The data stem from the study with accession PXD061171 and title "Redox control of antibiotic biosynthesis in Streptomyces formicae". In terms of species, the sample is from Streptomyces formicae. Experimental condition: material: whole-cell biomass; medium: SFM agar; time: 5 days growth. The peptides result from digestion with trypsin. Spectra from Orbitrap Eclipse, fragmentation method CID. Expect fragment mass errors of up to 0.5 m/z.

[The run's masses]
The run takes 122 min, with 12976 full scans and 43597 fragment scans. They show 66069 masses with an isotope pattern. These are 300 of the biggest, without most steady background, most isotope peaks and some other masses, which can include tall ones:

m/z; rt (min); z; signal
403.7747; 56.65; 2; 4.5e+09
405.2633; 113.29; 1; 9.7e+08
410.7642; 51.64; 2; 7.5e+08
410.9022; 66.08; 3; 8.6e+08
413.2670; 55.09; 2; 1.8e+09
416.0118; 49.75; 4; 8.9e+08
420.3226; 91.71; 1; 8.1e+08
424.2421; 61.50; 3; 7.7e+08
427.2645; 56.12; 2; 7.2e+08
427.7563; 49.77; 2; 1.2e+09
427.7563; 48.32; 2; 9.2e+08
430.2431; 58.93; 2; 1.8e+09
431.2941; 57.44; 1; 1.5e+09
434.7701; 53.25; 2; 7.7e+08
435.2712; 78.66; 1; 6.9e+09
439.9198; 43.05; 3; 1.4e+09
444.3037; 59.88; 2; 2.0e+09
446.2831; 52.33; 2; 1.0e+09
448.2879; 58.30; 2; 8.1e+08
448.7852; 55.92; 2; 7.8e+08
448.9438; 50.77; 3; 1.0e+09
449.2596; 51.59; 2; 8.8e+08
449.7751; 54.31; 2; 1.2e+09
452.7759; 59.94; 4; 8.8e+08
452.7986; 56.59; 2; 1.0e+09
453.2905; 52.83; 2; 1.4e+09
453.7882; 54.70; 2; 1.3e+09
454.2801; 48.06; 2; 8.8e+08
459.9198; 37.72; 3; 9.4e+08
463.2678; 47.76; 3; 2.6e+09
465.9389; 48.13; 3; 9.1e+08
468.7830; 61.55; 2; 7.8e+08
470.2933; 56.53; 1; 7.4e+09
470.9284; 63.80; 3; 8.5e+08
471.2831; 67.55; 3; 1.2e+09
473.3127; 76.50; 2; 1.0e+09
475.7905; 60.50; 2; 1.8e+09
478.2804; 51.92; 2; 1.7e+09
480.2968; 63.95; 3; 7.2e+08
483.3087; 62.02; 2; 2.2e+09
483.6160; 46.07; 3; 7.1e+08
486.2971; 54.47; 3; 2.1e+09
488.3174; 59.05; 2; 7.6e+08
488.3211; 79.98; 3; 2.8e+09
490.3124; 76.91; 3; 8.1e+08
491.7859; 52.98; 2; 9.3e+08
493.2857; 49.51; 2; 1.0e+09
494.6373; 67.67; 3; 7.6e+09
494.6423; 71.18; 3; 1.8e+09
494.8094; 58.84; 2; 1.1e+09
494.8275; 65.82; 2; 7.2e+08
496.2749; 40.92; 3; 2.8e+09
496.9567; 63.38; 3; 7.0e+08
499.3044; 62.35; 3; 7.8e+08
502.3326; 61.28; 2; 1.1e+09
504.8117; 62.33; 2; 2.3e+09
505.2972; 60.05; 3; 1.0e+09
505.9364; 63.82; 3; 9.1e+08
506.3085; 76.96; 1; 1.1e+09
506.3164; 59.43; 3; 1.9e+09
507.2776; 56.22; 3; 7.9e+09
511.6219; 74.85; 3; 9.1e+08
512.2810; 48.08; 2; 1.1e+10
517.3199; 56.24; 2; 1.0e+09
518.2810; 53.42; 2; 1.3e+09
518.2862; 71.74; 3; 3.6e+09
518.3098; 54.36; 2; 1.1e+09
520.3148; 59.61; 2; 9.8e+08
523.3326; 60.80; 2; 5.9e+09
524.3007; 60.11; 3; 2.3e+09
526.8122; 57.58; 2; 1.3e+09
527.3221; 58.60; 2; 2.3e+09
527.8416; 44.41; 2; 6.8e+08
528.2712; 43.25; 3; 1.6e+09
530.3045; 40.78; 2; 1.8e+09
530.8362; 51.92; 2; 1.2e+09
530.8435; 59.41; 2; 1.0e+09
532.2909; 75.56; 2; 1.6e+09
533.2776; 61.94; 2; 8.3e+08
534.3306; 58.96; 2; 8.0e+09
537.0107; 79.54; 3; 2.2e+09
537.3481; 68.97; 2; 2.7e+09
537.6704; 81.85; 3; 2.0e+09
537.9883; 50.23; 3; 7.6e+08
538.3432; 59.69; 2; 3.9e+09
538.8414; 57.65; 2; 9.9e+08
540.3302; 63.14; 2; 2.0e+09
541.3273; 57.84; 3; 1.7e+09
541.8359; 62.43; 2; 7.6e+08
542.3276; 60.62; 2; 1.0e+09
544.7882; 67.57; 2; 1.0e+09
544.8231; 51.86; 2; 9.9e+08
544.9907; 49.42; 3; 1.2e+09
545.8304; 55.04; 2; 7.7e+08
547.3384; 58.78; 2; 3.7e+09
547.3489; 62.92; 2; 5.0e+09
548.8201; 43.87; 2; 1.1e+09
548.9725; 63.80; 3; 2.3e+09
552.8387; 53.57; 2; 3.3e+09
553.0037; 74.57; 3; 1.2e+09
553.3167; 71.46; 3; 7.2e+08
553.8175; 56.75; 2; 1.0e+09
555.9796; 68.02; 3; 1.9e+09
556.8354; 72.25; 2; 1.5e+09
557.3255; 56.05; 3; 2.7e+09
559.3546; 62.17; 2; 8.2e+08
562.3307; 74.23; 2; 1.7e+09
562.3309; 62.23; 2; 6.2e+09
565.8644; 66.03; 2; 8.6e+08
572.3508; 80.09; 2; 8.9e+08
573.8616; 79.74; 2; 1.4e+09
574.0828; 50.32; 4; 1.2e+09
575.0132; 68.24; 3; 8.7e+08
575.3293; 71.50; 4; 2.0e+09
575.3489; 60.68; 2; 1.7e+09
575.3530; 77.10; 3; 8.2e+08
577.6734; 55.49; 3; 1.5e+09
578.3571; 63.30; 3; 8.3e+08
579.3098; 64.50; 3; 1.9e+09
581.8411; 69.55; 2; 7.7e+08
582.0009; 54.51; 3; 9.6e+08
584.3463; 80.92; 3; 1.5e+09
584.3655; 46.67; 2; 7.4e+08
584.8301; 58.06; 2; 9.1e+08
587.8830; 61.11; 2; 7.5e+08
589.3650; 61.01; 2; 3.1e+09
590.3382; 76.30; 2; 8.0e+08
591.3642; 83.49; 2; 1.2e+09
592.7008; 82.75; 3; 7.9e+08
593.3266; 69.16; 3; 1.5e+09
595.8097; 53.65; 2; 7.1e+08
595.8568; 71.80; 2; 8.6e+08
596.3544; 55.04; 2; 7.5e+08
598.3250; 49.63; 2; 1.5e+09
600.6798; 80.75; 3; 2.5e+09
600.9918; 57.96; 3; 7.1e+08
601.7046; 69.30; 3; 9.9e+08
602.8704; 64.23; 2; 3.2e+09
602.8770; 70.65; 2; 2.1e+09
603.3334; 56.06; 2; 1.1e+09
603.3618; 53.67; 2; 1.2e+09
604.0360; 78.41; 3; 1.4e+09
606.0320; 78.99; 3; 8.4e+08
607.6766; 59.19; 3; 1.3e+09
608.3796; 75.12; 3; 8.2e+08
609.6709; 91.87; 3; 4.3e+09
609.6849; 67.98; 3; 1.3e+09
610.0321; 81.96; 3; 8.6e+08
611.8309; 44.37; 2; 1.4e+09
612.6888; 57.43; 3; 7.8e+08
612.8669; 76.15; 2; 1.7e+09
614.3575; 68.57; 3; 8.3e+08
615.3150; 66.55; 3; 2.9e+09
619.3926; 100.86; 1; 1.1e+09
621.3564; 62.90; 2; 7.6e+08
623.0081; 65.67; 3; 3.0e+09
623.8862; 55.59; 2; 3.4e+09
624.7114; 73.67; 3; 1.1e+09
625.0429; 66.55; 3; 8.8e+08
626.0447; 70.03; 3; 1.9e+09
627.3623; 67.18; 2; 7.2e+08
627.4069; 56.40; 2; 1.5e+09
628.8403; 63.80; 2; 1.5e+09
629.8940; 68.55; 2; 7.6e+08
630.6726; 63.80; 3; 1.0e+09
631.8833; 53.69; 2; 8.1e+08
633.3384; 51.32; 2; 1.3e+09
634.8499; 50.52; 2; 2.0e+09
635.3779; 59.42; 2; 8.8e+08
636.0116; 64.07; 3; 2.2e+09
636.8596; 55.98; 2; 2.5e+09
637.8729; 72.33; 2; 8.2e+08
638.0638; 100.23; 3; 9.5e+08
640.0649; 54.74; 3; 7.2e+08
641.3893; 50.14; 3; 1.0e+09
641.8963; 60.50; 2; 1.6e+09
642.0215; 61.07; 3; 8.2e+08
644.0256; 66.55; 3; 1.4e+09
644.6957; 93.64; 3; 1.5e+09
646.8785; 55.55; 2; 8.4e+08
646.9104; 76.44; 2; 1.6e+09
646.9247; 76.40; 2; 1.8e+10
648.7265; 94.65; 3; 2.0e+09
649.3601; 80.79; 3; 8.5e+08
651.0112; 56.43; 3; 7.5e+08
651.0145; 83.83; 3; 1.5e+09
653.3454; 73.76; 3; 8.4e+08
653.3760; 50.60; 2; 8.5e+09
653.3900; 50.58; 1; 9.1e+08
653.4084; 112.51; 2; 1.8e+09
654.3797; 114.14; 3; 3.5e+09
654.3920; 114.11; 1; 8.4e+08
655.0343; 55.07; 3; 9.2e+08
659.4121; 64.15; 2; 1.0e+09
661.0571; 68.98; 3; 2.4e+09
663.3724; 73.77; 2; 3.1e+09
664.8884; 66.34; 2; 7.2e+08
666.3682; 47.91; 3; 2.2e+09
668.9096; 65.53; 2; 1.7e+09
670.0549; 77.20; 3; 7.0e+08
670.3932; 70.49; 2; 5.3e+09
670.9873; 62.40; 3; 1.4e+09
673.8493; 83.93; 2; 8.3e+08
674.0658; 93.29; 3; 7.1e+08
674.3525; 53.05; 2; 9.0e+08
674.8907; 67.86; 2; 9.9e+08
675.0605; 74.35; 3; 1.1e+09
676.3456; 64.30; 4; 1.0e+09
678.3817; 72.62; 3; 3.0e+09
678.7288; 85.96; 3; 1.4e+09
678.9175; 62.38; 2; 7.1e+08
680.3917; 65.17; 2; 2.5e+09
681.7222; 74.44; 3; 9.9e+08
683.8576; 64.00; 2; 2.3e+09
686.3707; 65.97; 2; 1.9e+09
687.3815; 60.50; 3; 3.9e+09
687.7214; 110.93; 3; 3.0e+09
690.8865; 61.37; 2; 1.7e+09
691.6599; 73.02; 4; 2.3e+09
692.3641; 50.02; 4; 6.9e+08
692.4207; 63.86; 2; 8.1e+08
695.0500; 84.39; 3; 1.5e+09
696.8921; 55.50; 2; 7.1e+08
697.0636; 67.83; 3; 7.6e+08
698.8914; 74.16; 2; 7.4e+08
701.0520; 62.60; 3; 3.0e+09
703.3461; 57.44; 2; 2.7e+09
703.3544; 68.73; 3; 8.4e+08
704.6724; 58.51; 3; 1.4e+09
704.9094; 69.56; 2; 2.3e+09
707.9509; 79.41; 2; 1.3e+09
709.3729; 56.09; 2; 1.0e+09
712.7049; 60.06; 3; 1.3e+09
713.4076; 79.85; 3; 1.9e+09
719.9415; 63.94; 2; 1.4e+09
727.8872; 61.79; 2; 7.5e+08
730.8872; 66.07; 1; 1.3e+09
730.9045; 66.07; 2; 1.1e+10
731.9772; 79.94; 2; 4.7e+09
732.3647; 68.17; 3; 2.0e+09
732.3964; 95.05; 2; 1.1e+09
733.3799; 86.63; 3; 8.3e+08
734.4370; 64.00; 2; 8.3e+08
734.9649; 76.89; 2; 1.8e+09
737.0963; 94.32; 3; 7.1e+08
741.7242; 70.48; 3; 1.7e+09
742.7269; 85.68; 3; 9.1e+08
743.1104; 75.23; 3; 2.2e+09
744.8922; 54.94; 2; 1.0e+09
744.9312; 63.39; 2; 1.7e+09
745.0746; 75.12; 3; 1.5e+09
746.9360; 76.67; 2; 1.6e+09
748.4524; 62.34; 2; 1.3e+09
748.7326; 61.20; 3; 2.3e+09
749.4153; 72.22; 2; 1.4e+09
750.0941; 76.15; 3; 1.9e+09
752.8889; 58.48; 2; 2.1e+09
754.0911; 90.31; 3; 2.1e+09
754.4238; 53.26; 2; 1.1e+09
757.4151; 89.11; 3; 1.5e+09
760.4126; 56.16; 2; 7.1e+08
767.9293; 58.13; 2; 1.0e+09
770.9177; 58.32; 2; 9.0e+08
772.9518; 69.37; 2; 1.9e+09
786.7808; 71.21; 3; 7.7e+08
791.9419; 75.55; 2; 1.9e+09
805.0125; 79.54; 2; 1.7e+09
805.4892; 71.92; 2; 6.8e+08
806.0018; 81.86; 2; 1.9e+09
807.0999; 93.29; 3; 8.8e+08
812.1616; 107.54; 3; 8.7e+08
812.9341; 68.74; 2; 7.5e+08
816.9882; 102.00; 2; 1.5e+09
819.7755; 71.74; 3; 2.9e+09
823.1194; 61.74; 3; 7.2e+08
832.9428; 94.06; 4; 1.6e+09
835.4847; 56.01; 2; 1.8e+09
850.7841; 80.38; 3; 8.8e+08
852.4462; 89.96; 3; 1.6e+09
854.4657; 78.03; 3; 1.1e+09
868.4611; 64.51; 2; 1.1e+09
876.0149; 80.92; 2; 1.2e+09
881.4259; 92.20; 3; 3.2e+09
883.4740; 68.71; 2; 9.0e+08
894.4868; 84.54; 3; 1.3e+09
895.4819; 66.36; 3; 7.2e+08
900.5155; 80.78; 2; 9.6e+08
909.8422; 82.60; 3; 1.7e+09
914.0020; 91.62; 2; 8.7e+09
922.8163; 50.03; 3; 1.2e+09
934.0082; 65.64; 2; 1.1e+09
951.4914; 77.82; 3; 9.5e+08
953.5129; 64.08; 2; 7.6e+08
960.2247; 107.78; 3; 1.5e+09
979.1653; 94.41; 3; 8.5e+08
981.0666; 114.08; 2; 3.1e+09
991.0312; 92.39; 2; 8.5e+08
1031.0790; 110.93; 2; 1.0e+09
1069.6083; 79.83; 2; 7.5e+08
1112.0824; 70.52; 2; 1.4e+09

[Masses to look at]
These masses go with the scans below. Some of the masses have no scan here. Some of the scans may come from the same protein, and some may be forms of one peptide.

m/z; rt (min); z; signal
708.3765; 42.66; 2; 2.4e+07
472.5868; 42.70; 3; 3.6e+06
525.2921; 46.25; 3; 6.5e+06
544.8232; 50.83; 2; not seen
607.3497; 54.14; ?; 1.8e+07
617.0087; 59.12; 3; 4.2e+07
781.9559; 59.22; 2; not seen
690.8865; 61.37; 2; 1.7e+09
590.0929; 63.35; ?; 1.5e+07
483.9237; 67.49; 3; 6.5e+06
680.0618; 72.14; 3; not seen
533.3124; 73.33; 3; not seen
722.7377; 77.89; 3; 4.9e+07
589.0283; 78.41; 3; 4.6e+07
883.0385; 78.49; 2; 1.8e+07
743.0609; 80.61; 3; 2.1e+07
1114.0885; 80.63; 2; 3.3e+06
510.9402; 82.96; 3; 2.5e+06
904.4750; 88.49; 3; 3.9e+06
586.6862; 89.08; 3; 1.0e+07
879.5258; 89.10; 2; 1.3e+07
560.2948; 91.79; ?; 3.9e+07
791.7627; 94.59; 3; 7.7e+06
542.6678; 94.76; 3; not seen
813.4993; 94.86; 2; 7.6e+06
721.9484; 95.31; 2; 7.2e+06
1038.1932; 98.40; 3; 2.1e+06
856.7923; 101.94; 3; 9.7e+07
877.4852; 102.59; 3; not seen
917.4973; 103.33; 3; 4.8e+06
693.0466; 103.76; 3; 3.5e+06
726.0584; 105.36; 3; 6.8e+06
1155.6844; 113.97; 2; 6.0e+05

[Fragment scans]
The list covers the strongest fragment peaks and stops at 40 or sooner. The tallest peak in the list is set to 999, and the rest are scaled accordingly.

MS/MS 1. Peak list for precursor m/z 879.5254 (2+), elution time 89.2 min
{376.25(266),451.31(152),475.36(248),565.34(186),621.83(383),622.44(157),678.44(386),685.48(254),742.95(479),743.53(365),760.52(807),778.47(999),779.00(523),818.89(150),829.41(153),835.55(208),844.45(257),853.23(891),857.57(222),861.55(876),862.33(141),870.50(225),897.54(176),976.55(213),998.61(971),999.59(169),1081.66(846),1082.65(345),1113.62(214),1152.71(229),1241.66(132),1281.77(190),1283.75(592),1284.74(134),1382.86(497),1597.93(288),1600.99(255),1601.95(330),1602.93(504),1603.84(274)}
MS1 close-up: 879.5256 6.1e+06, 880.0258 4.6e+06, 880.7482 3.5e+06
Annotated peaks:
y9 897.54
y10 +T 998.61
y11 +D 1113.62
y13 +GL 1283.75
y14 +V 1382.86
b1 +(tmtpro)-A 376.25
b2 +V 475.36
b5 +GLD 760.52
b6 +T 861.55
parent-H2O²⁺ 870.50
y10 13C 999.59
y13 13C 1284.74
Best candidate: (tmtpro)-AVGLDTPASAVALLR (probable)
From: CobN component of cobalt chelatase involved in B12 biosynthesis (KY5_6081c, A0A291QHA5)

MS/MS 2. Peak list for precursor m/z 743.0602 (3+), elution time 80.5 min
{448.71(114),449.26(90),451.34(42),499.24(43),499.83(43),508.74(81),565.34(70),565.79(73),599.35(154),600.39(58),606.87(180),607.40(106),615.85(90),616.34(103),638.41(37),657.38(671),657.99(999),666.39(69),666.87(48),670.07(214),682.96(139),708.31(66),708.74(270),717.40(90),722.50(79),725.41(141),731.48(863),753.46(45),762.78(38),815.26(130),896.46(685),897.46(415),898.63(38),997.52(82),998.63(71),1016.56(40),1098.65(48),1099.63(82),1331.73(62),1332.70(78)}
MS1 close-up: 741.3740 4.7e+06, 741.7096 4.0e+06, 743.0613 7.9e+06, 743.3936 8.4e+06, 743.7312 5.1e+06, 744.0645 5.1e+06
Annotated peaks:
y7 599.35
y10 +PEA 896.46
y10²⁺ 448.71
y11 +T 997.52
y11²⁺ 499.24
y12 +T 1098.65
y15²⁺ +FGL 708.74
b4 725.41
b7 +SFG 1016.56
b7²⁺ 508.74
b8²⁺ +L 565.34
b9²⁺ +T 615.85
b10 +T 1331.73
b10²⁺ 666.39
b13²⁺ +PEA 815.26
b10-H2O²⁺ 657.38
y7 13C 600.39
y10 13C 897.46
Best candidate: (tmtpro)-TAFTSFGLTTPEAPAGAAGR (probable)
From: L-lysine N6-monooxygenase MbtG (KY5_1976c, A0A291Q6C8)

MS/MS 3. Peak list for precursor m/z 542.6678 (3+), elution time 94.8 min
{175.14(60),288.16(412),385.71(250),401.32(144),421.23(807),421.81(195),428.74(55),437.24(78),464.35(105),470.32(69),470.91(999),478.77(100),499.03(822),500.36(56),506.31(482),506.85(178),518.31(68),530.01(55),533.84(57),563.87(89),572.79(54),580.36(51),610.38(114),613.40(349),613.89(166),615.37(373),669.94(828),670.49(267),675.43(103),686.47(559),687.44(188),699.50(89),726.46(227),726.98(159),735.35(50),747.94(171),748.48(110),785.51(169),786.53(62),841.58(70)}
Annotated peaks:
y1 +R 175.14
y2 +I 288.16
y3 +L 401.32
y4 +V 500.36
y5 +D 615.37
y6 +A 686.47
y7 +V 785.51
y8²⁺ +A 428.74
y9²⁺ +A 464.35
b4 699.50
b6 +AA 841.58
b6²⁺ 421.23
b7²⁺ +V 470.91
b8²⁺ +A 506.31
b9²⁺ +D 563.87
b10²⁺ +V 613.40
b11²⁺ +L 669.94
b12²⁺ +I 726.46
y6 13C 687.44
y7 13C 786.53
Best candidate: (tmtpro)-TPPVAAVADVLIR (confident)
From: DNA polymerase III delta prime subunit (KY5_4368, A0A291QCZ8)

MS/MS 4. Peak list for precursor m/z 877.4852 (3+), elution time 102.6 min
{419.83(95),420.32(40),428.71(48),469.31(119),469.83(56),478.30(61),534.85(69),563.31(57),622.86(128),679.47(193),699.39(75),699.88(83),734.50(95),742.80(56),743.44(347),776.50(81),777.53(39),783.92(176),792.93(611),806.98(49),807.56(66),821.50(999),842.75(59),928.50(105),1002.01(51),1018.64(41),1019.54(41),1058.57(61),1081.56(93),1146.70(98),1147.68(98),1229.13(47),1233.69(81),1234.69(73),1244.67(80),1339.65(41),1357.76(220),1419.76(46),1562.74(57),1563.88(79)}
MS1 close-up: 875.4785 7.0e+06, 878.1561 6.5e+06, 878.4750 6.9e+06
Annotated peaks:
y6 776.50
y8 +EI 1018.64
y10 +GA 1146.70
y11 +S 1233.69
y15 1562.74
b5²⁺ 428.71
b6²⁺ +V 478.30
b7²⁺ +I 534.85
b8²⁺ +G 563.31
b11²⁺ +SGQ 699.88
b12²⁺ +S 742.80
b14²⁺ +GA 806.98
b5-H2O²⁺ 419.83
b6-H2O²⁺ 469.31
y6 13C 777.53
y11 13C 1234.69
Best candidate: (tmtpro)-AEHITVIGSGQSGAEIFLDLLR (probable)
From: L-lysine N6-monooxygenase MbtG (KY5_1976c, A0A291Q6C8)

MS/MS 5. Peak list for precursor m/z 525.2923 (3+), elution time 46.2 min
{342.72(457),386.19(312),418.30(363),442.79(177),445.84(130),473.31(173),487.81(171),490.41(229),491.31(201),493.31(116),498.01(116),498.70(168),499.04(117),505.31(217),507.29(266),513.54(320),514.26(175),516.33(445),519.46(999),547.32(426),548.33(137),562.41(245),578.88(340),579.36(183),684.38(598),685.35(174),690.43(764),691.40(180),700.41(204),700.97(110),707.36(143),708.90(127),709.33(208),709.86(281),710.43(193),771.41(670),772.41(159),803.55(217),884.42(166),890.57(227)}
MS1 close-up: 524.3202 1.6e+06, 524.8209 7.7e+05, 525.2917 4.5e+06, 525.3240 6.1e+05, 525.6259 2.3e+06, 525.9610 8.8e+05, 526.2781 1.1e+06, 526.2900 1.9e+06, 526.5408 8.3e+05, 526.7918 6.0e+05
Annotated peaks:
y4 418.30
y5 +E 547.32
y6 +H 684.38
y6²⁺ 342.72
y7 +S 771.41
y7²⁺ 386.19
y8 +L 884.42
y8²⁺ 442.79
b3 +(tmtpro)-VSA 562.41
b4 +Q 690.43
b5 +L 803.55
b6 +S 890.57
b6²⁺ 445.84
b7²⁺ +H 514.26
b8²⁺ +E 578.88
b11²⁺ +SGV 700.41
b2-H2O 473.31
b7-H2O²⁺ 505.31
parent-H2O³⁺ 519.46
y5 13C 548.33
y6 13C 685.35
b4 13C 691.40
y7 13C 772.41
Best candidate: (tmtpro)-VSAQLSHESGVR (confident)
From: HTH tetR-type domain-containing protein (KY5_1542, A0A291Q466)

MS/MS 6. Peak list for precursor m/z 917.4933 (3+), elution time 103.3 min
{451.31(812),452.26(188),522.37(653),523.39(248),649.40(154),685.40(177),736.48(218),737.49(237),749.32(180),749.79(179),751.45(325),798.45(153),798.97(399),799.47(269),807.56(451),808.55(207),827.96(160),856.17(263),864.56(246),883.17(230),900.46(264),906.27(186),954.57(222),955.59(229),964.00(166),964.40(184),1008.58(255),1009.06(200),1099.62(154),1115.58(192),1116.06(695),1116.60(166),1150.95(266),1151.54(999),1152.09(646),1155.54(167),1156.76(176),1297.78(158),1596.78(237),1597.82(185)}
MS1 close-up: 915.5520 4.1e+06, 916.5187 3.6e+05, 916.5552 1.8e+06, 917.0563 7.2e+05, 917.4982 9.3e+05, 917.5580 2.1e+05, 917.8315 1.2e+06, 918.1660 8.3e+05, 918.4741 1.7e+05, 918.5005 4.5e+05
Annotated peaks:
y1 +K(tmtpro) 451.31
y2 +A 522.37
y4 +DV 736.48
y5 +A 807.56
b11²⁺ 749.32
b12²⁺ +V 798.45
b20²⁺ 1150.95
y6 or b5 954.57
y9 or a8 1155.54
y1 13C 452.26
y2 13C 523.39
y5 13C 808.55
Best candidate: (tmtpro)-C(cam)YLNVGTALAEVGGSFADVAK(tmtpro) (probable)
From: Bona fide RidA/YjgF/TdcF/RutC subgroup (KY5_0723c, A0A291Q1Y5)

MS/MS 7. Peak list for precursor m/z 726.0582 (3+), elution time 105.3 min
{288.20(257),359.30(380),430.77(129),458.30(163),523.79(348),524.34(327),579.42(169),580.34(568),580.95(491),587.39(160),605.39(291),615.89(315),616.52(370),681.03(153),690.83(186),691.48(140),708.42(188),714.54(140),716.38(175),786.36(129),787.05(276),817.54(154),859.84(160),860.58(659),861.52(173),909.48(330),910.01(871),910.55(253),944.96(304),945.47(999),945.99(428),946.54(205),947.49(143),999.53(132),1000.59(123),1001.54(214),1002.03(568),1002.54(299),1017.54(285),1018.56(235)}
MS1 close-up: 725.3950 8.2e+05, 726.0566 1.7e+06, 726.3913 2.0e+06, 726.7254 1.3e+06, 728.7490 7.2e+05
Annotated peaks:
y2 +LR 288.20
y3 +A 359.30
y4 +V 458.30
y5 +E 587.39
y6 +E 716.38
y7 +T 817.54
y8 +E 946.54
y9 +A 1017.54
b7²⁺ 430.77
b9²⁺ +WL 580.34
b10²⁺ +A 615.89
b14²⁺ 859.84
b15²⁺ +V 909.48
b16²⁺ +A 945.47
b17²⁺ +L 1002.03
y9-H2O 999.53
y8 13C 947.49
y9 13C 1018.56
Best candidate: (tmtpro)-DAAGVAAWLAETEEVALR (confident)
From: Winged helix DNA-binding domain-containing protein (KY5_0531, A0A291Q1F3)

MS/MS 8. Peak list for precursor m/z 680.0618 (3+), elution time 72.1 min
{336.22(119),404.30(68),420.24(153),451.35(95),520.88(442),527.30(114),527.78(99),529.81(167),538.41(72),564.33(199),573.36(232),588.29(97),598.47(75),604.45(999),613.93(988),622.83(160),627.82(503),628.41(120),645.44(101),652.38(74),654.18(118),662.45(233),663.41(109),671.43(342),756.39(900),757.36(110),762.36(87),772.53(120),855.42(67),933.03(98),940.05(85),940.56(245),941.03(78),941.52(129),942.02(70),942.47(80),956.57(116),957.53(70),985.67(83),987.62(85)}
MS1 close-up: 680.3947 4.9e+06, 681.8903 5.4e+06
Annotated peaks:
y6 588.29
y8 +AL 772.53
y10 +PS 956.57
y11²⁺ +P 527.30
b7 985.67
b17²⁺ 933.03
b6-NH3 855.42
y10 13C 957.53
Best candidate: (tmtpro)-SRGPGLLPPSALAGAVDR (possible)
From: Putative epimerase (KY5_4533, A0A291QCW8), if the peptide is right

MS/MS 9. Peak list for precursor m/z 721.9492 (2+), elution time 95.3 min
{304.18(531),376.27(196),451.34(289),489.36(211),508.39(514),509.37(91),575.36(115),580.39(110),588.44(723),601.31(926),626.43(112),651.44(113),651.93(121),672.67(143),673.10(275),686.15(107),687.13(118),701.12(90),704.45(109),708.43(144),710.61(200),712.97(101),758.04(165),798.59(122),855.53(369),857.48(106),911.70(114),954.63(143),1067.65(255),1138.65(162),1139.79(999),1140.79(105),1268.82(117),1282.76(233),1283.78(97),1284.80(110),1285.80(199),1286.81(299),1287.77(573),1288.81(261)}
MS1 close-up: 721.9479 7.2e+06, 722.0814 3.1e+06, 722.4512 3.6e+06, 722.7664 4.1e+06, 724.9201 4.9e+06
Annotated peaks:
y2 +ER 304.18
y7 855.53
y8 +V 954.63
y9 +L 1067.65
b1 +(tmtpro)-A 376.27
b2 +L 489.36
b3 +V 588.44
b5 +PL 798.59
b6 +L 911.70
b8 +LD 1139.79
b9 +E 1268.82
parent-H2O²⁺ 712.97
b8 13C 1140.79
Best candidate: (tmtpro)-ALVPLLLDER (confident)
From: Putative carboxypeptidase (KY5_7109, A0A291QKS6)

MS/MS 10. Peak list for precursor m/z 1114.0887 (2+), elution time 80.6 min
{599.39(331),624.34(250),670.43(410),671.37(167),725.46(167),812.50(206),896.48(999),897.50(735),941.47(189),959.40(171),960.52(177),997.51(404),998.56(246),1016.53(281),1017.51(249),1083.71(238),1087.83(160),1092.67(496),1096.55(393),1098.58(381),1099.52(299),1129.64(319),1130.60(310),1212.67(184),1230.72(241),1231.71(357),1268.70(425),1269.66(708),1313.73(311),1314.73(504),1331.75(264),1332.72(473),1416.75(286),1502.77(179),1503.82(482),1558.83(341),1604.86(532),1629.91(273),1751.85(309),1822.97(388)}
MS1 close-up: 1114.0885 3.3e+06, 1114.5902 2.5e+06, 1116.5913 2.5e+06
The same neutral mass as scan 2, in a different charge state and at about the same time. The peaks in common include scan 2's b4, b7, b10, y7, y10, y11 and y12.
Annotated peaks:
y7 599.39
y8 +A 670.43
y10 +PE 896.48
y11 +T 997.51
y12 +T 1098.58
y14 +GL 1268.70
y16 +SF 1502.77
b3 +(tmtpro)-TAF 624.34
b4 +T 725.46
b5 +S 812.50
b6 +F 959.40
b7 +G 1016.53
b8 +L 1129.64
b9 +T 1230.72
b10 +T 1331.75
b6-H2O 941.47
b9-H2O 1212.67
b10-H2O 1313.73
y8 13C 671.37
y10 13C 897.50
y12 13C 1099.52
Best candidate: (tmtpro)-TAFTSFGLTTPEAPAGAAGR (confident)
From: L-lysine N6-monooxygenase MbtG (KY5_1976c, A0A291Q6C8)

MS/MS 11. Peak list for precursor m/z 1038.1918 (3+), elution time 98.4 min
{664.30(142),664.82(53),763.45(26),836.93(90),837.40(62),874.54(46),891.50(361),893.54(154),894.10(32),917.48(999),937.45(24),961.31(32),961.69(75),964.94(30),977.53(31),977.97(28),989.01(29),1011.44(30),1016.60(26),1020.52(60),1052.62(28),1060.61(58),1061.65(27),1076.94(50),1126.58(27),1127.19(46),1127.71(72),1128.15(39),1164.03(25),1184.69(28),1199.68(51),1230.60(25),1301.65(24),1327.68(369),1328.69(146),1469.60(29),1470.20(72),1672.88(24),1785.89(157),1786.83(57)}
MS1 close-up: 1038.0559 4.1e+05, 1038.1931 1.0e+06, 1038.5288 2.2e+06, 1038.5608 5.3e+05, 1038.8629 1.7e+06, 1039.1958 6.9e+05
Annotated peaks:
y8 874.54
y10 +VS 1060.61
y12 +GL 1230.60
y13²⁺ +P 664.30
b6 937.45
b7 +D 1052.62
b8 +F 1199.68
b13 1672.88
b13²⁺ 836.93
y17²⁺ or b14²⁺ 893.54
y13 or b10 1327.68
y17 or b14 1785.89
y10 13C 1061.65
Best candidate: (tmtpro)-LIGEGYDFGASEEIPGLVSGDGDELIR (probable)
From: CobN component of cobalt chelatase involved in B12 biosynthesis (KY5_6081c, A0A291QHA5)

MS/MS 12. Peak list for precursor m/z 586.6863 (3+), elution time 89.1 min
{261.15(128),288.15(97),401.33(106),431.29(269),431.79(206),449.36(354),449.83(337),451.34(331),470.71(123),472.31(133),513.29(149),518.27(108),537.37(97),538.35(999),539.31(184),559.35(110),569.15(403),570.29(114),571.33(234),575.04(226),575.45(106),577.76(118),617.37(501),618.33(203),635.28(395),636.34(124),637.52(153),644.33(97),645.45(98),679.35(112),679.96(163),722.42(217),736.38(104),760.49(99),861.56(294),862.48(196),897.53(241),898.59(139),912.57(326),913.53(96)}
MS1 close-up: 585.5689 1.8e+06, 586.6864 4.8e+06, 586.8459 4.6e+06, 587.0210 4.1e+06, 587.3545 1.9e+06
The same neutral mass as scan 1, in a different charge state and at about the same time. The peaks in common include that scan's b5, b6 and y9.
Annotated peaks:
y2 +LR 288.15
y3 +L 401.33
y4 +A 472.31
y5 +V 571.33
y9 897.53
y9²⁺ 449.36
b4 645.45
b5 +D 760.49
b6 +T 861.56
b11²⁺ 644.33
b12²⁺ +A 679.35
b13²⁺ +L 736.38
b6 13C 862.48
y9 13C 898.59
Best candidate: (tmtpro)-AVGLDTPASAVALLR (probable)
From: CobN component of cobalt chelatase involved in B12 biosynthesis (KY5_6081c, A0A291QHA5)

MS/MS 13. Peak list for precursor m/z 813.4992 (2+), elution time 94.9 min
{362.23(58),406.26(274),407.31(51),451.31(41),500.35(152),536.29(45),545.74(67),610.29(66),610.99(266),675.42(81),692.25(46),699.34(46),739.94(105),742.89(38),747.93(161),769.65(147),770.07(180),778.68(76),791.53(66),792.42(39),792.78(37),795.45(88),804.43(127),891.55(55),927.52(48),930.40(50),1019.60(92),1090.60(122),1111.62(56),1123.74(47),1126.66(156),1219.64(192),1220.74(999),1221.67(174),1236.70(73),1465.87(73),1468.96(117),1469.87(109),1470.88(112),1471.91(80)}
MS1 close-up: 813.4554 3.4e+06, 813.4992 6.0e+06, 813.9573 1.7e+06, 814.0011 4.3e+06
Annotated peaks:
y4 500.35
y9 927.52
y11 +PV 1123.74
y12 +P 1220.74
y12²⁺ 610.99
b1 +(tmtpro)-T 406.26
b4 +PPV 699.34
b9 1126.66
parent-H2O²⁺ 804.43
b1 13C 407.31
y12 13C 1221.67
Best candidate: (tmtpro)-TPPVAAVADVLIR (probable)
From: DNA polymerase III delta prime subunit (KY5_4368, A0A291QCZ8)

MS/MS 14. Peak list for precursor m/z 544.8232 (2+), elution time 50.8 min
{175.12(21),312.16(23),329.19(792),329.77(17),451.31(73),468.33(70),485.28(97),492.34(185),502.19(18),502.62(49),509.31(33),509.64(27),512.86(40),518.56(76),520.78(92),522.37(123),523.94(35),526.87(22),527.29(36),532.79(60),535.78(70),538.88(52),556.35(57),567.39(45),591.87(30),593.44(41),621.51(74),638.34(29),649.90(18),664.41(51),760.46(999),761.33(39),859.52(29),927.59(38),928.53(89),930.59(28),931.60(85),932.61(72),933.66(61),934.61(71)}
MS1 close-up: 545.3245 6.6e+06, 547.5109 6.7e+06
Annotated peaks:
y1 +R 175.12
y3 +PG 329.19
b5 760.46
y3-NH3 312.16
y6-H2O 638.34
a3 518.56
parent-H2O²⁺ 535.78
b5 13C 761.33
Best candidate: (tmtpro)-AGLVDPGR (likely)
From: Transcription accessory protein (S1 RNA-binding domain) (KY5_7113c, A0A291QKA3), if the peptide is right

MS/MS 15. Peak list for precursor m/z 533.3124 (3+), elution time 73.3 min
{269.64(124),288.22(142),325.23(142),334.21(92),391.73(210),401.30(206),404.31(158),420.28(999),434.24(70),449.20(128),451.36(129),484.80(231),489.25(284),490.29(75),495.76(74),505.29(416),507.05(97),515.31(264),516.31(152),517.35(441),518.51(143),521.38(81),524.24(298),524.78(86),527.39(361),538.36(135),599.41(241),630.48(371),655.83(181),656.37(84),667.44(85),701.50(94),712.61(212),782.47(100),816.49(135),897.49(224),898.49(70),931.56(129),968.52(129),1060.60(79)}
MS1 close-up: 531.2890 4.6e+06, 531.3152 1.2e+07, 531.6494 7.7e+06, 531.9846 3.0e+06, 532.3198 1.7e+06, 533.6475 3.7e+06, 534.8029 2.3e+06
Annotated peaks:
y2 +IR 288.22
y3 +L 401.30
y4 +H 538.36
y5 +E 667.44
y5²⁺ 334.21
y6 +D 782.47
y6²⁺ 391.73
y7 +D 897.49
y7²⁺ 449.20
y8 +A 968.52
y8²⁺ 484.80
b1 +(tmtpro)-V 404.31
b2 +L 517.35
b3 +L 630.48
b4 +A 701.50
b5 +D 816.49
b6 +D 931.56
b7 +E 1060.60
b8²⁺ +H 599.41
b9²⁺ +L 655.83
b10²⁺ +I 712.61
y4-NH3 521.38
y5-H2O²⁺ 325.23
parent-H2O³⁺ 527.39
b2 13C 518.51
y7 13C 898.49
Best candidate: (tmtpro)-VLLADDEHLIR (confident)
From: Putative two-component system response regulator (KY5_3901, A0A291QB38)

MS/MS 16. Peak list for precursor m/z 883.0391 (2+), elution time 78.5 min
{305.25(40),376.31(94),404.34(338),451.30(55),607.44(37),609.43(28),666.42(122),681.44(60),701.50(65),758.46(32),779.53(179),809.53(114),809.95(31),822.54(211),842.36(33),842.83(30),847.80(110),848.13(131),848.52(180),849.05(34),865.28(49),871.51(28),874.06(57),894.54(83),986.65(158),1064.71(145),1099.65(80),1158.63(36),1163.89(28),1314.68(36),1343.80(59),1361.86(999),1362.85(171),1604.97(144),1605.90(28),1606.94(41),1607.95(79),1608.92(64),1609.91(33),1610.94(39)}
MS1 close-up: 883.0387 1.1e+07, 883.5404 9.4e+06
Annotated peaks:
y1 +K(tmtpro) 451.30
y3 +GT 609.43
y4 +G 666.42
y5 +I 779.53
y6 +D 894.54
y8 +GI 1064.71
y11 +PTV 1361.86
y11²⁺ 681.44
b1 +(tmtpro)-V 404.34
b4 +PTV 701.50
b5 +G 758.46
b6 +I 871.51
b7 +D 986.65
b8 +I 1099.65
b11 +GGT 1314.68
y11-H2O 1343.80
a1 376.31
parent-H2O²⁺ 874.06
y11 13C 1362.85
Best candidate: (tmtpro)-VPTVGIDIGGTK(tmtpro) (confident)
From: Glucokinase (J4032_12415, A0ABY3WLL8)

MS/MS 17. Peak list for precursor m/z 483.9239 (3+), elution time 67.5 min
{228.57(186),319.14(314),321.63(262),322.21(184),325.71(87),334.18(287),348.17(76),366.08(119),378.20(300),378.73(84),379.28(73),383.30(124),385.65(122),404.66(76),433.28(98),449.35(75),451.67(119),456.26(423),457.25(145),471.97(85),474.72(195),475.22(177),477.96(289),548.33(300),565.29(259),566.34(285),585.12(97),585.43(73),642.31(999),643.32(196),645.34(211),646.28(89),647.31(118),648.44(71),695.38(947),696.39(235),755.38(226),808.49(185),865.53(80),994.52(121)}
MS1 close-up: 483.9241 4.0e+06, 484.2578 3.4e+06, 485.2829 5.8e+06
Annotated peaks:
y3 +GSR 319.14
y4 +H 456.26
y4²⁺ 228.57
y5 +E 585.43
y6 +G 642.31
y6²⁺ 321.63
y7 +L 755.38
y7²⁺ 378.20
y8²⁺ +F 451.67
b2 +(tmtpro)-GW 548.33
b3 +F 695.38
b3²⁺ 348.17
b4 +L 808.49
b4²⁺ 404.66
b5 +G 865.53
b5²⁺ 433.28
b6 +E 994.52
b7²⁺ +H 566.34
a1 334.18
parent-H2O³⁺ 477.96
y4 13C 457.25
y6 13C 643.32
b3 13C 696.39
Best candidate: (tmtpro)-GWFLGEHGSR (confident)
From: Winged helix DNA-binding domain-containing protein (KY5_0531, A0A291Q1F3)

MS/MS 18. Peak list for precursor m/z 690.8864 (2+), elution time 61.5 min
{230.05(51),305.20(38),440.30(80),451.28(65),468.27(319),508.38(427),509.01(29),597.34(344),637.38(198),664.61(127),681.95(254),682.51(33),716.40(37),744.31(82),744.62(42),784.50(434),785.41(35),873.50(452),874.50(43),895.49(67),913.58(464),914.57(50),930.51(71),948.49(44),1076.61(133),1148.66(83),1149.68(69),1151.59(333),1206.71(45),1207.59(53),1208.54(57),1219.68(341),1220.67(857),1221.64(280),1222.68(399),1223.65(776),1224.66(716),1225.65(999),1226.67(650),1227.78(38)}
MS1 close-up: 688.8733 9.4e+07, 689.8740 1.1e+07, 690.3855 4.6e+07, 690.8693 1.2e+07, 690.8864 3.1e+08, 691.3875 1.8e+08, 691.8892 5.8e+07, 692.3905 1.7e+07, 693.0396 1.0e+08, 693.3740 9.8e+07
Annotated peaks: nothing assigned
Best candidate: unidentified

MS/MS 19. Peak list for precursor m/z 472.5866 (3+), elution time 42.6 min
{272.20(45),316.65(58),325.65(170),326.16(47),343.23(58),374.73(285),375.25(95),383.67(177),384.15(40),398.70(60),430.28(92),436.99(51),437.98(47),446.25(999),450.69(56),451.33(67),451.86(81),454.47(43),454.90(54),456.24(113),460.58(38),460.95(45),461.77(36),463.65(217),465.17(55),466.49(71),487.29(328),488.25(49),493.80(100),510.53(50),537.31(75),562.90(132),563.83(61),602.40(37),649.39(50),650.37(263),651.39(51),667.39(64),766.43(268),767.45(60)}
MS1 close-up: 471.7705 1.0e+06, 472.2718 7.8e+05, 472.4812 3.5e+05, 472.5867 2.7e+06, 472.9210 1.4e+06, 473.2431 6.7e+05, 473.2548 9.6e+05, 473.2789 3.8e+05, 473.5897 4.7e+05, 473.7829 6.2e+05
Annotated peaks:
y2 +PR 272.20
y3 +A 343.23
y4 +S 430.28
y5 +G 487.29
y6 +Y 650.37
y6²⁺ 325.65
y7²⁺ +V 375.25
b4 667.39
b5 +V 766.43
b5²⁺ 383.67
b7²⁺ +YG 493.80
b8²⁺ +S 537.31
b4-H2O 649.39
b5-H2O²⁺ 374.73
b6-H2O²⁺ 456.24
a2 451.33
y5 13C 488.25
y6 13C 651.39
b5 13C 767.45
Best candidate: (tmtpro)-SSTSVYGSAPR (confident)
From: Putative epimerase (KY5_4533, A0A291QCW8)

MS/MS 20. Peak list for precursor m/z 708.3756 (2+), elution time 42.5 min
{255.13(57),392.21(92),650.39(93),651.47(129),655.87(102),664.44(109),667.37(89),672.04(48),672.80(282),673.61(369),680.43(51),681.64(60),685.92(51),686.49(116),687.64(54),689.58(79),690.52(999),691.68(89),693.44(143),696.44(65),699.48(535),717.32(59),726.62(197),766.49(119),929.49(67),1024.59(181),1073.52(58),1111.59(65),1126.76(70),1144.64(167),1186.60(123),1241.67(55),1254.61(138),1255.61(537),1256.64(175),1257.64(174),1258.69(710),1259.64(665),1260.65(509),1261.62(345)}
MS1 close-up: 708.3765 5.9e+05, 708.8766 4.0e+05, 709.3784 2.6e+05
The same neutral mass as scan 19, at another charge and at about the same time. Shared peaks include scan 19's b4, b5 and y6.
Annotated peaks:
y6 650.39
y10 1024.59
b1 +(tmtpro)-S 392.21
b4 +STS 667.37
b5 +V 766.49
b6 +Y 929.49
b8 +GS 1073.52
b9 +A 1144.64
b10 +P 1241.67
y2-NH3 255.13
b9-H2O 1126.76
parent-H2O²⁺ 699.48
Best candidate: (tmtpro)-SSTSVYGSAPR (probable)
From: Putative epimerase (KY5_4533, A0A291QCW8)

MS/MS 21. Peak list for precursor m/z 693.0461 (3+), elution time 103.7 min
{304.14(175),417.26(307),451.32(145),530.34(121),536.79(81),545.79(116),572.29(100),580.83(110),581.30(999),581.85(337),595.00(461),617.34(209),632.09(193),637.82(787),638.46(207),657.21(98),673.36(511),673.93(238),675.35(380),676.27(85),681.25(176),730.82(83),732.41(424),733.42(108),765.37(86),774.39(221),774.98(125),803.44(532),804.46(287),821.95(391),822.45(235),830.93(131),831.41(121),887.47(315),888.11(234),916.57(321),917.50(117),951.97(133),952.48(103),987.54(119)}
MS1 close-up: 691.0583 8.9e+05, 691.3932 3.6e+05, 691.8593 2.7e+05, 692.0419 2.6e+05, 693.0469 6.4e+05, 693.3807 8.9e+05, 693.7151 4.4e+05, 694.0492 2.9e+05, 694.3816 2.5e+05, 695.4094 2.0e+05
Annotated peaks:
y2 +ER 304.14
y3 +L 417.26
y4 +L 530.34
y5 +S 617.34
y6 +D 732.41
y7 +A 803.44
y8 +L 916.57
y9 +A 987.54
b3 +(tmtpro)-LAW 675.35
b8²⁺ 581.30
b10²⁺ +LA 673.36
b11²⁺ +D 730.82
b12²⁺ +S 774.39
b13²⁺ +L 831.41
b15²⁺ +LE 951.97
b8-H2O²⁺ 572.29
b12-H2O²⁺ 765.37
b9²⁺ or y12²⁺ 637.82
b14²⁺ or b5-H2O 887.47
b3 13C 676.27
y6 13C 733.42
y8 13C 917.50
Best candidate: (tmtpro)-LAWETGQALADSLLER (confident)
From: CobN component of cobalt chelatase involved in B12 biosynthesis (KY5_6081c, A0A291QHA5)

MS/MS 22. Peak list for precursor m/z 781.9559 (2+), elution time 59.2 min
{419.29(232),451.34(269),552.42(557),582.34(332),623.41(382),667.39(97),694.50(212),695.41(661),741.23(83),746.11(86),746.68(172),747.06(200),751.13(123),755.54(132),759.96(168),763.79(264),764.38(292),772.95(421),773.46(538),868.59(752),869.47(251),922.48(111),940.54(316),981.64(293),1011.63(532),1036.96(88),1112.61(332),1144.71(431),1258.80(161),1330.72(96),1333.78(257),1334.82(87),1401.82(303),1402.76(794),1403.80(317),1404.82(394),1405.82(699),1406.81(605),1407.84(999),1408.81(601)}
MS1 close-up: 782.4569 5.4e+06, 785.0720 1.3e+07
Annotated peaks:
y1 +K(tmtpro) 451.34
y2 +T 552.42
y3 +A 623.41
y4 +A 694.50
y6 +SS 868.59
y7 +L 981.64
y8 +Y 1144.71
b1 +(tmtpro)-N 419.29
b2 +Y 582.34
b3 +L 695.41
b6 +SSA 940.54
b7 +A 1011.63
b8 +T 1112.61
b6-H2O 922.48
a3 667.39
b4-H2O or y5-NH3 764.38
parent-H2O²⁺ 772.95
Best candidate: (tmtpro)-NYLSSAATK(tmtpro) (confident)
From: Putative two-component system response regulator (KY5_3901, A0A291QB38)

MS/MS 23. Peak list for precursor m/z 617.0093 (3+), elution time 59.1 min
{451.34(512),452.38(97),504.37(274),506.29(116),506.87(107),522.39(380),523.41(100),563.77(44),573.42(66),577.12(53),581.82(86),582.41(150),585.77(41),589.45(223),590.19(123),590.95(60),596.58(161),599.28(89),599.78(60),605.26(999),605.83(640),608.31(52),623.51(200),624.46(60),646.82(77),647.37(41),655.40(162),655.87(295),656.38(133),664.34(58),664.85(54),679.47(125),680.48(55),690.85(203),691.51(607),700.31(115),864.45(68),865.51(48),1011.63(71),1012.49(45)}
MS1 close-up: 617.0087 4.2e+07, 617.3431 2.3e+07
Annotated peaks:
y1 +K(tmtpro) 451.34
y2 +A 522.39
y3 +T 623.51
y8²⁺ 585.77
b3 +(tmtpro)-NFI 679.47
b5 +GQ 864.45
b6 +M(ox) 1011.63
b6²⁺ 506.29
b9²⁺ +NTT 664.34
b10²⁺ +A 700.31
y2-H2O 504.37
b9-H2O²⁺ 655.40
b10-H2O²⁺ 690.85
y1 13C 452.38
y2 13C 523.41
y3 13C 624.46
b3 13C 680.48
b5 13C 865.51
b6 13C 1012.49
Best candidate: (tmtpro)-NFIGQM(ox)NTTAK(tmtpro) (confident)
From: D-alanyl-D-alanine carboxypeptidase (KY5_4136c, A0A291QCF1)

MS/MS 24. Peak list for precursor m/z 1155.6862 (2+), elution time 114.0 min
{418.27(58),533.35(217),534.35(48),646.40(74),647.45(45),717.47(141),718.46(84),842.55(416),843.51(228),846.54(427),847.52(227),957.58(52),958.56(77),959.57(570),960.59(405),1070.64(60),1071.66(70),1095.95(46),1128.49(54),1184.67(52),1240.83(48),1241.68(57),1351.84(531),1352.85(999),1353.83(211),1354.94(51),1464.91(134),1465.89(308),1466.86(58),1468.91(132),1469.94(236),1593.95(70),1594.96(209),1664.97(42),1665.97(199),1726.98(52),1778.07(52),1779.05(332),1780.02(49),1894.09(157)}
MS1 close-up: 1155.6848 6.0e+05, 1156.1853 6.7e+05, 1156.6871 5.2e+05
Annotated peaks:
y8 842.55
y9 +D 957.58
y10 +L 1070.64
y13 +PAL 1351.84
y14 +L 1464.91
y15 +E 1593.95
y16 +A 1664.97
y17 +L 1778.07
b1 +(tmtpro)-L 418.27
b2 +D 533.35
b3 +L 646.40
b4 +A 717.47
b5 +E 846.54
b6 +L 959.57
b9 +PAL 1240.83
b11 +LD 1468.91
b2 13C 534.35
b4 13C 718.46
y8 13C 843.51
b5 13C 847.52
b6 13C 960.59
Best candidate: (tmtpro)-LDLAELPALLDGAELVVVR (confident)
From: CobN component of cobalt chelatase involved in B12 biosynthesis (KY5_6081c, A0A291QHA5)

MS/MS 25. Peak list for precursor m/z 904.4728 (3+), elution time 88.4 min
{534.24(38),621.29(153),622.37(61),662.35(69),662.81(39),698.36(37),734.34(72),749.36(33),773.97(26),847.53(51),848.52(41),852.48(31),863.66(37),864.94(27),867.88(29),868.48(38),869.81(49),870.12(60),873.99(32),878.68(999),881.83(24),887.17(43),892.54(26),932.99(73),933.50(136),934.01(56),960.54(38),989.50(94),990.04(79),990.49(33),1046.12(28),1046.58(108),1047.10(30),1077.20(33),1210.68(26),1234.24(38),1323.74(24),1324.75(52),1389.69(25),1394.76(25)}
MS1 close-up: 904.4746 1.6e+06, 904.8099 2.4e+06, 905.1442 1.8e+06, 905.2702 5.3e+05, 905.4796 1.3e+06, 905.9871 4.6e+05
Annotated peaks:
y4 534.24
y5 +S 621.29
y6 +L 734.34
y7 +L 847.53
y8 +L 960.54
b9 1210.68
b10 +I 1323.74
b11 +A 1394.76
b17²⁺ 989.50
b18²⁺ +L 1046.12
y5 13C 622.37
Best candidate: (tmtpro)-ATLNSGTFNIAGDGQLLLSQC(cam)AR (probable)
From: Putative epimerase (KY5_4533, A0A291QCW8)

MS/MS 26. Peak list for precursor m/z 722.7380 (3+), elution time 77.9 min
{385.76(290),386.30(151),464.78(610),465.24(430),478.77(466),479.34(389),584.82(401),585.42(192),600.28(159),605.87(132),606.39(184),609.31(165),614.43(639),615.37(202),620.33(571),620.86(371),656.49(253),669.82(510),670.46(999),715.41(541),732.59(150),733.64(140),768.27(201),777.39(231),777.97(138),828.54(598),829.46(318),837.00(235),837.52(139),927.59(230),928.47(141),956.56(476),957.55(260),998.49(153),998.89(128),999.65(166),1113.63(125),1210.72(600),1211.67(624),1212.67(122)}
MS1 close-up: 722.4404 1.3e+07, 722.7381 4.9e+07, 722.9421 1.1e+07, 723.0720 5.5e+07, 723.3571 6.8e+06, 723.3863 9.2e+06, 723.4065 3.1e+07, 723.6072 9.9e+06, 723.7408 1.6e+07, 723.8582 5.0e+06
Annotated peaks:
y6 614.43
y7 +T 715.41
y8 +L 828.54
y9 +V 927.59
y9²⁺ 464.78
y10 +A 998.49
y11 +D 1113.63
y12 +P 1210.72
y12²⁺ 605.87
b3 +(tmtpro)-TLH 656.49
b5²⁺ +GG 385.76
b6 +W 956.56
b6²⁺ 478.77
b8²⁺ +PD 584.82
b9²⁺ +A 620.33
b10²⁺ +V 669.82
b12²⁺ +LT 777.39
y6 13C 615.37
y8 13C 829.46
y9 13C 928.47
b6 13C 957.55
Best candidate: (tmtpro)-TLHGGWPDAVLTPGVSVR (confident)
From: L-lysine N6-monooxygenase MbtG (KY5_1976c, A0A291Q6C8)

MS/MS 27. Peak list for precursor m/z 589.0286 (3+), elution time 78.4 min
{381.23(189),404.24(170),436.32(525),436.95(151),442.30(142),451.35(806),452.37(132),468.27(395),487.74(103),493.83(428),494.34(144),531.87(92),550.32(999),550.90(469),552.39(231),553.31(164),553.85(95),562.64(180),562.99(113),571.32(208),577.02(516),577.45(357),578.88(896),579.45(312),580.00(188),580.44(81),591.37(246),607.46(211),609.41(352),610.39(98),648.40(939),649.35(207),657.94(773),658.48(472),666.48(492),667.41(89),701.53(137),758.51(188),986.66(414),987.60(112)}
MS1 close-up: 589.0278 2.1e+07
The same neutral mass as scan 16, at another charge and at about the same time. Recurring here: scan 16's b1, b4, b5, b7, y1, y3 and y4.
Annotated peaks:
y1 +K(tmtpro) 451.35
y2 +T 552.39
y3 +G 609.41
y4 +G 666.48
b1 +(tmtpro)-V 404.24
b4 +PTV 701.53
b5 +G 758.51
b6²⁺ +I 436.32
b7 +D 986.66
b7²⁺ 493.83
b8²⁺ +I 550.32
b9²⁺ +G 578.88
b10²⁺ +G 607.46
b11²⁺ +T 657.94
y3-H2O 591.37
y1 13C 452.37
y3 13C 610.39
y4 13C 667.41
b7 13C 987.60
Best candidate: (tmtpro)-VPTVGIDIGGTK(tmtpro) (confident)
From: Glucokinase (J4032_12415, A0ABY3WLL8)

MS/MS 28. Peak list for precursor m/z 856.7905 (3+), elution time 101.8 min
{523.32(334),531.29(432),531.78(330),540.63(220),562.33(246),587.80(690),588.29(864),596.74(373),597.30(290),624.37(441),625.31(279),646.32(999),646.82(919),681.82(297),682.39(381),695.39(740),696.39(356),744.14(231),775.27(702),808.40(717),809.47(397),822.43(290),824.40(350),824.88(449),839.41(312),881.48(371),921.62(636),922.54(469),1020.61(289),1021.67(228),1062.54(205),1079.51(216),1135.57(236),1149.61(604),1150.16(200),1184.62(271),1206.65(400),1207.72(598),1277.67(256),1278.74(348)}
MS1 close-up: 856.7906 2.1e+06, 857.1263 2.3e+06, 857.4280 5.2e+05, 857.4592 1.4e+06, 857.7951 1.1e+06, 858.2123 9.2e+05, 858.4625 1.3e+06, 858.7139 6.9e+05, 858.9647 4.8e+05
Annotated peaks:
y5 523.32
y6 +T 624.37
y7 +A 695.39
y8 +I 808.40
y9 +L 921.62
y10 +V 1020.61
y12 +DA 1206.65
y13 +A 1277.67
y16³⁺ +TLV 531.29
b3 +(tmtpro)-AAD 562.33
b8 1079.51
b11²⁺ +LVA 681.82
b13²⁺ +DA 775.27
b14²⁺ +V 824.88
b8-NH3 1062.54
y7 13C 696.39
y8 13C 809.47
y9 13C 922.54
y10 13C 1021.67
Best candidate: (tmtpro)-AADGTEETLVADAVLIATGGHPR (probable)
From: Dihydrolipoamide dehydrogenase (KY5_5052, A0A291QE33)

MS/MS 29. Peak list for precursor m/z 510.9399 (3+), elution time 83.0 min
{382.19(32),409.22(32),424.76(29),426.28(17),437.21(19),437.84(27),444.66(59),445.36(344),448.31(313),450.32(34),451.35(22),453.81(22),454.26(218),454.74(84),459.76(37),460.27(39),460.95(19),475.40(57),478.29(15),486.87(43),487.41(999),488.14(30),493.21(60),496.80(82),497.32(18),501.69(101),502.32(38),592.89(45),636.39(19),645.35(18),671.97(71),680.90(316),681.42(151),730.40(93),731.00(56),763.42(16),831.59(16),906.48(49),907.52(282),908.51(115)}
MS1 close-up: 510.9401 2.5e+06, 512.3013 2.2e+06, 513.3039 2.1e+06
Annotated peaks: nothing assigned
Best candidate: unknown

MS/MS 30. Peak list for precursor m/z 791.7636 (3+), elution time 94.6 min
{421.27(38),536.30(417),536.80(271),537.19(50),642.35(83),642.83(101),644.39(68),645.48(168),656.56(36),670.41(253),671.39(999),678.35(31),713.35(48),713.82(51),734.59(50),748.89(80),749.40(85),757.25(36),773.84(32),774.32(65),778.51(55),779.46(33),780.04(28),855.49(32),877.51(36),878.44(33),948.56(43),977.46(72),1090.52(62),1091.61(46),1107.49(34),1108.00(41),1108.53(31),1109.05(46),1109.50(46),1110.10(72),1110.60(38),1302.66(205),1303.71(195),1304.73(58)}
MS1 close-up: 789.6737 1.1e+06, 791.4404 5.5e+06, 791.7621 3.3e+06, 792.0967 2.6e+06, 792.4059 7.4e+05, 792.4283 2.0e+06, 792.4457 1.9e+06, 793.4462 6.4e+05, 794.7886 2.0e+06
Annotated peaks:
y3 +VFR 421.27
y4 +D 536.30
y6 +LE 778.51
y7 +V 877.51
y8 +A 948.56
y10 +AA 1090.52
y12 +PD 1302.66
y14²⁺ +ED 773.84
b9²⁺ 642.35
b11²⁺ +AA 713.35
b12²⁺ +A 749.40
a3 645.48
y10-H2O²⁺ or b7²⁺ 536.80
y6 13C 779.46
y10 13C 1091.61
y12 13C 1303.71
Best candidate: (tmtpro)-RVLPGEDPDAAAVLEDVFR (confident)
From: Dihydrolipoamide dehydrogenase (KY5_5052, A0A291QE33)

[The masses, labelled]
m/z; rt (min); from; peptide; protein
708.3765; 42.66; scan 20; (tmtpro)-SSTSVYGSAPR; Putative epimerase (A0A291QCW8)
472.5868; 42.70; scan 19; (tmtpro)-SSTSVYGSAPR; Putative epimerase (A0A291QCW8)
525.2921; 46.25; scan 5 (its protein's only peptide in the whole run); (tmtpro)-VSAQLSHESGVR; HTH tetR-type domain-containing protein (A0A291Q466) (rests on one peptide)
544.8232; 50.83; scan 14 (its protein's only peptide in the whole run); (tmtpro)-AGLVDPGR (uncertain); Transcription accessory protein (S1 RNA-binding domain) (A0A291QKA3), if the peptide is right (rests on one peptide)
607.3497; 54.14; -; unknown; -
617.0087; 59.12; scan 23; (tmtpro)-NFIGQM(ox)NTTAK(tmtpro); D-alanyl-D-alanine carboxypeptidase (A0A291QCF1)
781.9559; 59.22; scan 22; (tmtpro)-NYLSSAATK(tmtpro); Putative two-component system response regulator (A0A291QB38)
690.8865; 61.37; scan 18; unknown; -
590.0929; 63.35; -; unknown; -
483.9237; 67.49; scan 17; (tmtpro)-GWFLGEHGSR; Winged helix DNA-binding domain-containing protein (A0A291Q1F3)
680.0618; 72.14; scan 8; (tmtpro)-SRGPGLLPPSALAGAVDR (only a guess); Putative epimerase (A0A291QCW8), if the peptide is right
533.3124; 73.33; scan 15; (tmtpro)-VLLADDEHLIR; Putative two-component system response regulator (A0A291QB38)
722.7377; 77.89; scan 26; (tmtpro)-TLHGGWPDAVLTPGVSVR; L-lysine N6-monooxygenase MbtG (A0A291Q6C8)
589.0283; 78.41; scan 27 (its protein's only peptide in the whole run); (tmtpro)-VPTVGIDIGGTK(tmtpro); Glucokinase (A0ABY3WLL8) (rests on one peptide)
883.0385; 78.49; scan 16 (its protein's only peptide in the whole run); (tmtpro)-VPTVGIDIGGTK(tmtpro); Glucokinase (A0ABY3WLL8) (rests on one peptide)
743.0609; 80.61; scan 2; (tmtpro)-TAFTSFGLTTPEAPAGAAGR; L-lysine N6-monooxygenase MbtG (A0A291Q6C8)
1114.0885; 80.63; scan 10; (tmtpro)-TAFTSFGLTTPEAPAGAAGR; L-lysine N6-monooxygenase MbtG (A0A291Q6C8)
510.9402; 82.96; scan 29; unknown; -
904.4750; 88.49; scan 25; (tmtpro)-ATLNSGTFNIAGDGQLLLSQC(cam)AR; Putative epimerase (A0A291QCW8)
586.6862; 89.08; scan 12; (tmtpro)-AVGLDTPASAVALLR; CobN component of cobalt chelatase involved in B12 biosynthesis (A0A291QHA5)
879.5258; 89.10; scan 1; (tmtpro)-AVGLDTPASAVALLR; CobN component of cobalt chelatase involved in B12 biosynthesis (A0A291QHA5)
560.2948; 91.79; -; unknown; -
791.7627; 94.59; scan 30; (tmtpro)-RVLPGEDPDAAAVLEDVFR; Dihydrolipoamide dehydrogenase (A0A291QE33)
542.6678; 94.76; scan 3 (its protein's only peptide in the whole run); (tmtpro)-TPPVAAVADVLIR; DNA polymerase III delta prime subunit (A0A291QCZ8) (rests on one peptide)
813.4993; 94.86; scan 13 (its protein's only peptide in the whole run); (tmtpro)-TPPVAAVADVLIR; DNA polymerase III delta prime subunit (A0A291QCZ8) (rests on one peptide)
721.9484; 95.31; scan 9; (tmtpro)-ALVPLLLDER; Putative carboxypeptidase (A0A291QKS6)
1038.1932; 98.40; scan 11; (tmtpro)-LIGEGYDFGASEEIPGLVSGDGDELIR; CobN component of cobalt chelatase involved in B12 biosynthesis (A0A291QHA5)
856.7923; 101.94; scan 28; (tmtpro)-AADGTEETLVADAVLIATGGHPR; Dihydrolipoamide dehydrogenase (A0A291QE33)
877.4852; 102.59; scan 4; (tmtpro)-AEHITVIGSGQSGAEIFLDLLR; L-lysine N6-monooxygenase MbtG (A0A291Q6C8)
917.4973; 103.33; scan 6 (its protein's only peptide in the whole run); (tmtpro)-C(cam)YLNVGTALAEVGGSFADVAK(tmtpro); Bona fide RidA/YjgF/TdcF/RutC subgroup (A0A291Q1Y5) (rests on one peptide)
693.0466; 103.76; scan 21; (tmtpro)-LAWETGQALADSLLER; CobN component of cobalt chelatase involved in B12 biosynthesis (A0A291QHA5)
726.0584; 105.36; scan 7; (tmtpro)-DAAGVAAWLAETEEVALR; Winged helix DNA-binding domain-containing protein (A0A291Q1F3)
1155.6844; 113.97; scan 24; (tmtpro)-LDLAELPALLDGAELVVVR; CobN component of cobalt chelatase involved in B12 biosynthesis (A0A291QHA5)

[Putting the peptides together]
- Scans 1, 11, 12, 21 and 24: 4 peptides of CobN component of cobalt chelatase involved in B12 biosynthesis (KY5_6081c, A0A291QHA5). These scans cover residues 97-115, 413-427, 429-455 and 888-903 of its 1266 residues.
- Scans 2, 4, 10 and 26: 3 peptides of L-lysine N6-monooxygenase MbtG (KY5_1976c, A0A291Q6C8). These scans cover residues 211-232, 309-326 and 447-466 of its 479 residues.
- Scans 7 and 17: 2 peptides of Winged helix DNA-binding domain-containing protein (KY5_0531, A0A291Q1F3). These scans cover residues 122-139 and 310-319 of its 397 residues.
- Scans 15 and 22: 2 peptides of Putative two-component system response regulator (KY5_3901, A0A291QB38). These scans cover residues 5-15 and 175-183 of its 202 residues.
- Scans 19, 20 and 25: 2 peptides of Putative epimerase (KY5_4533, A0A291QCW8). These scans cover residues 116-126 and 226-248 of its 349 residues. Scan 8 may belong here too.
- Scans 28 and 30: 2 peptides of Dihydrolipoamide dehydrogenase (KY5_5052, A0A291QE33). These scans cover residues 144-166 and 225-243 of its 482 residues.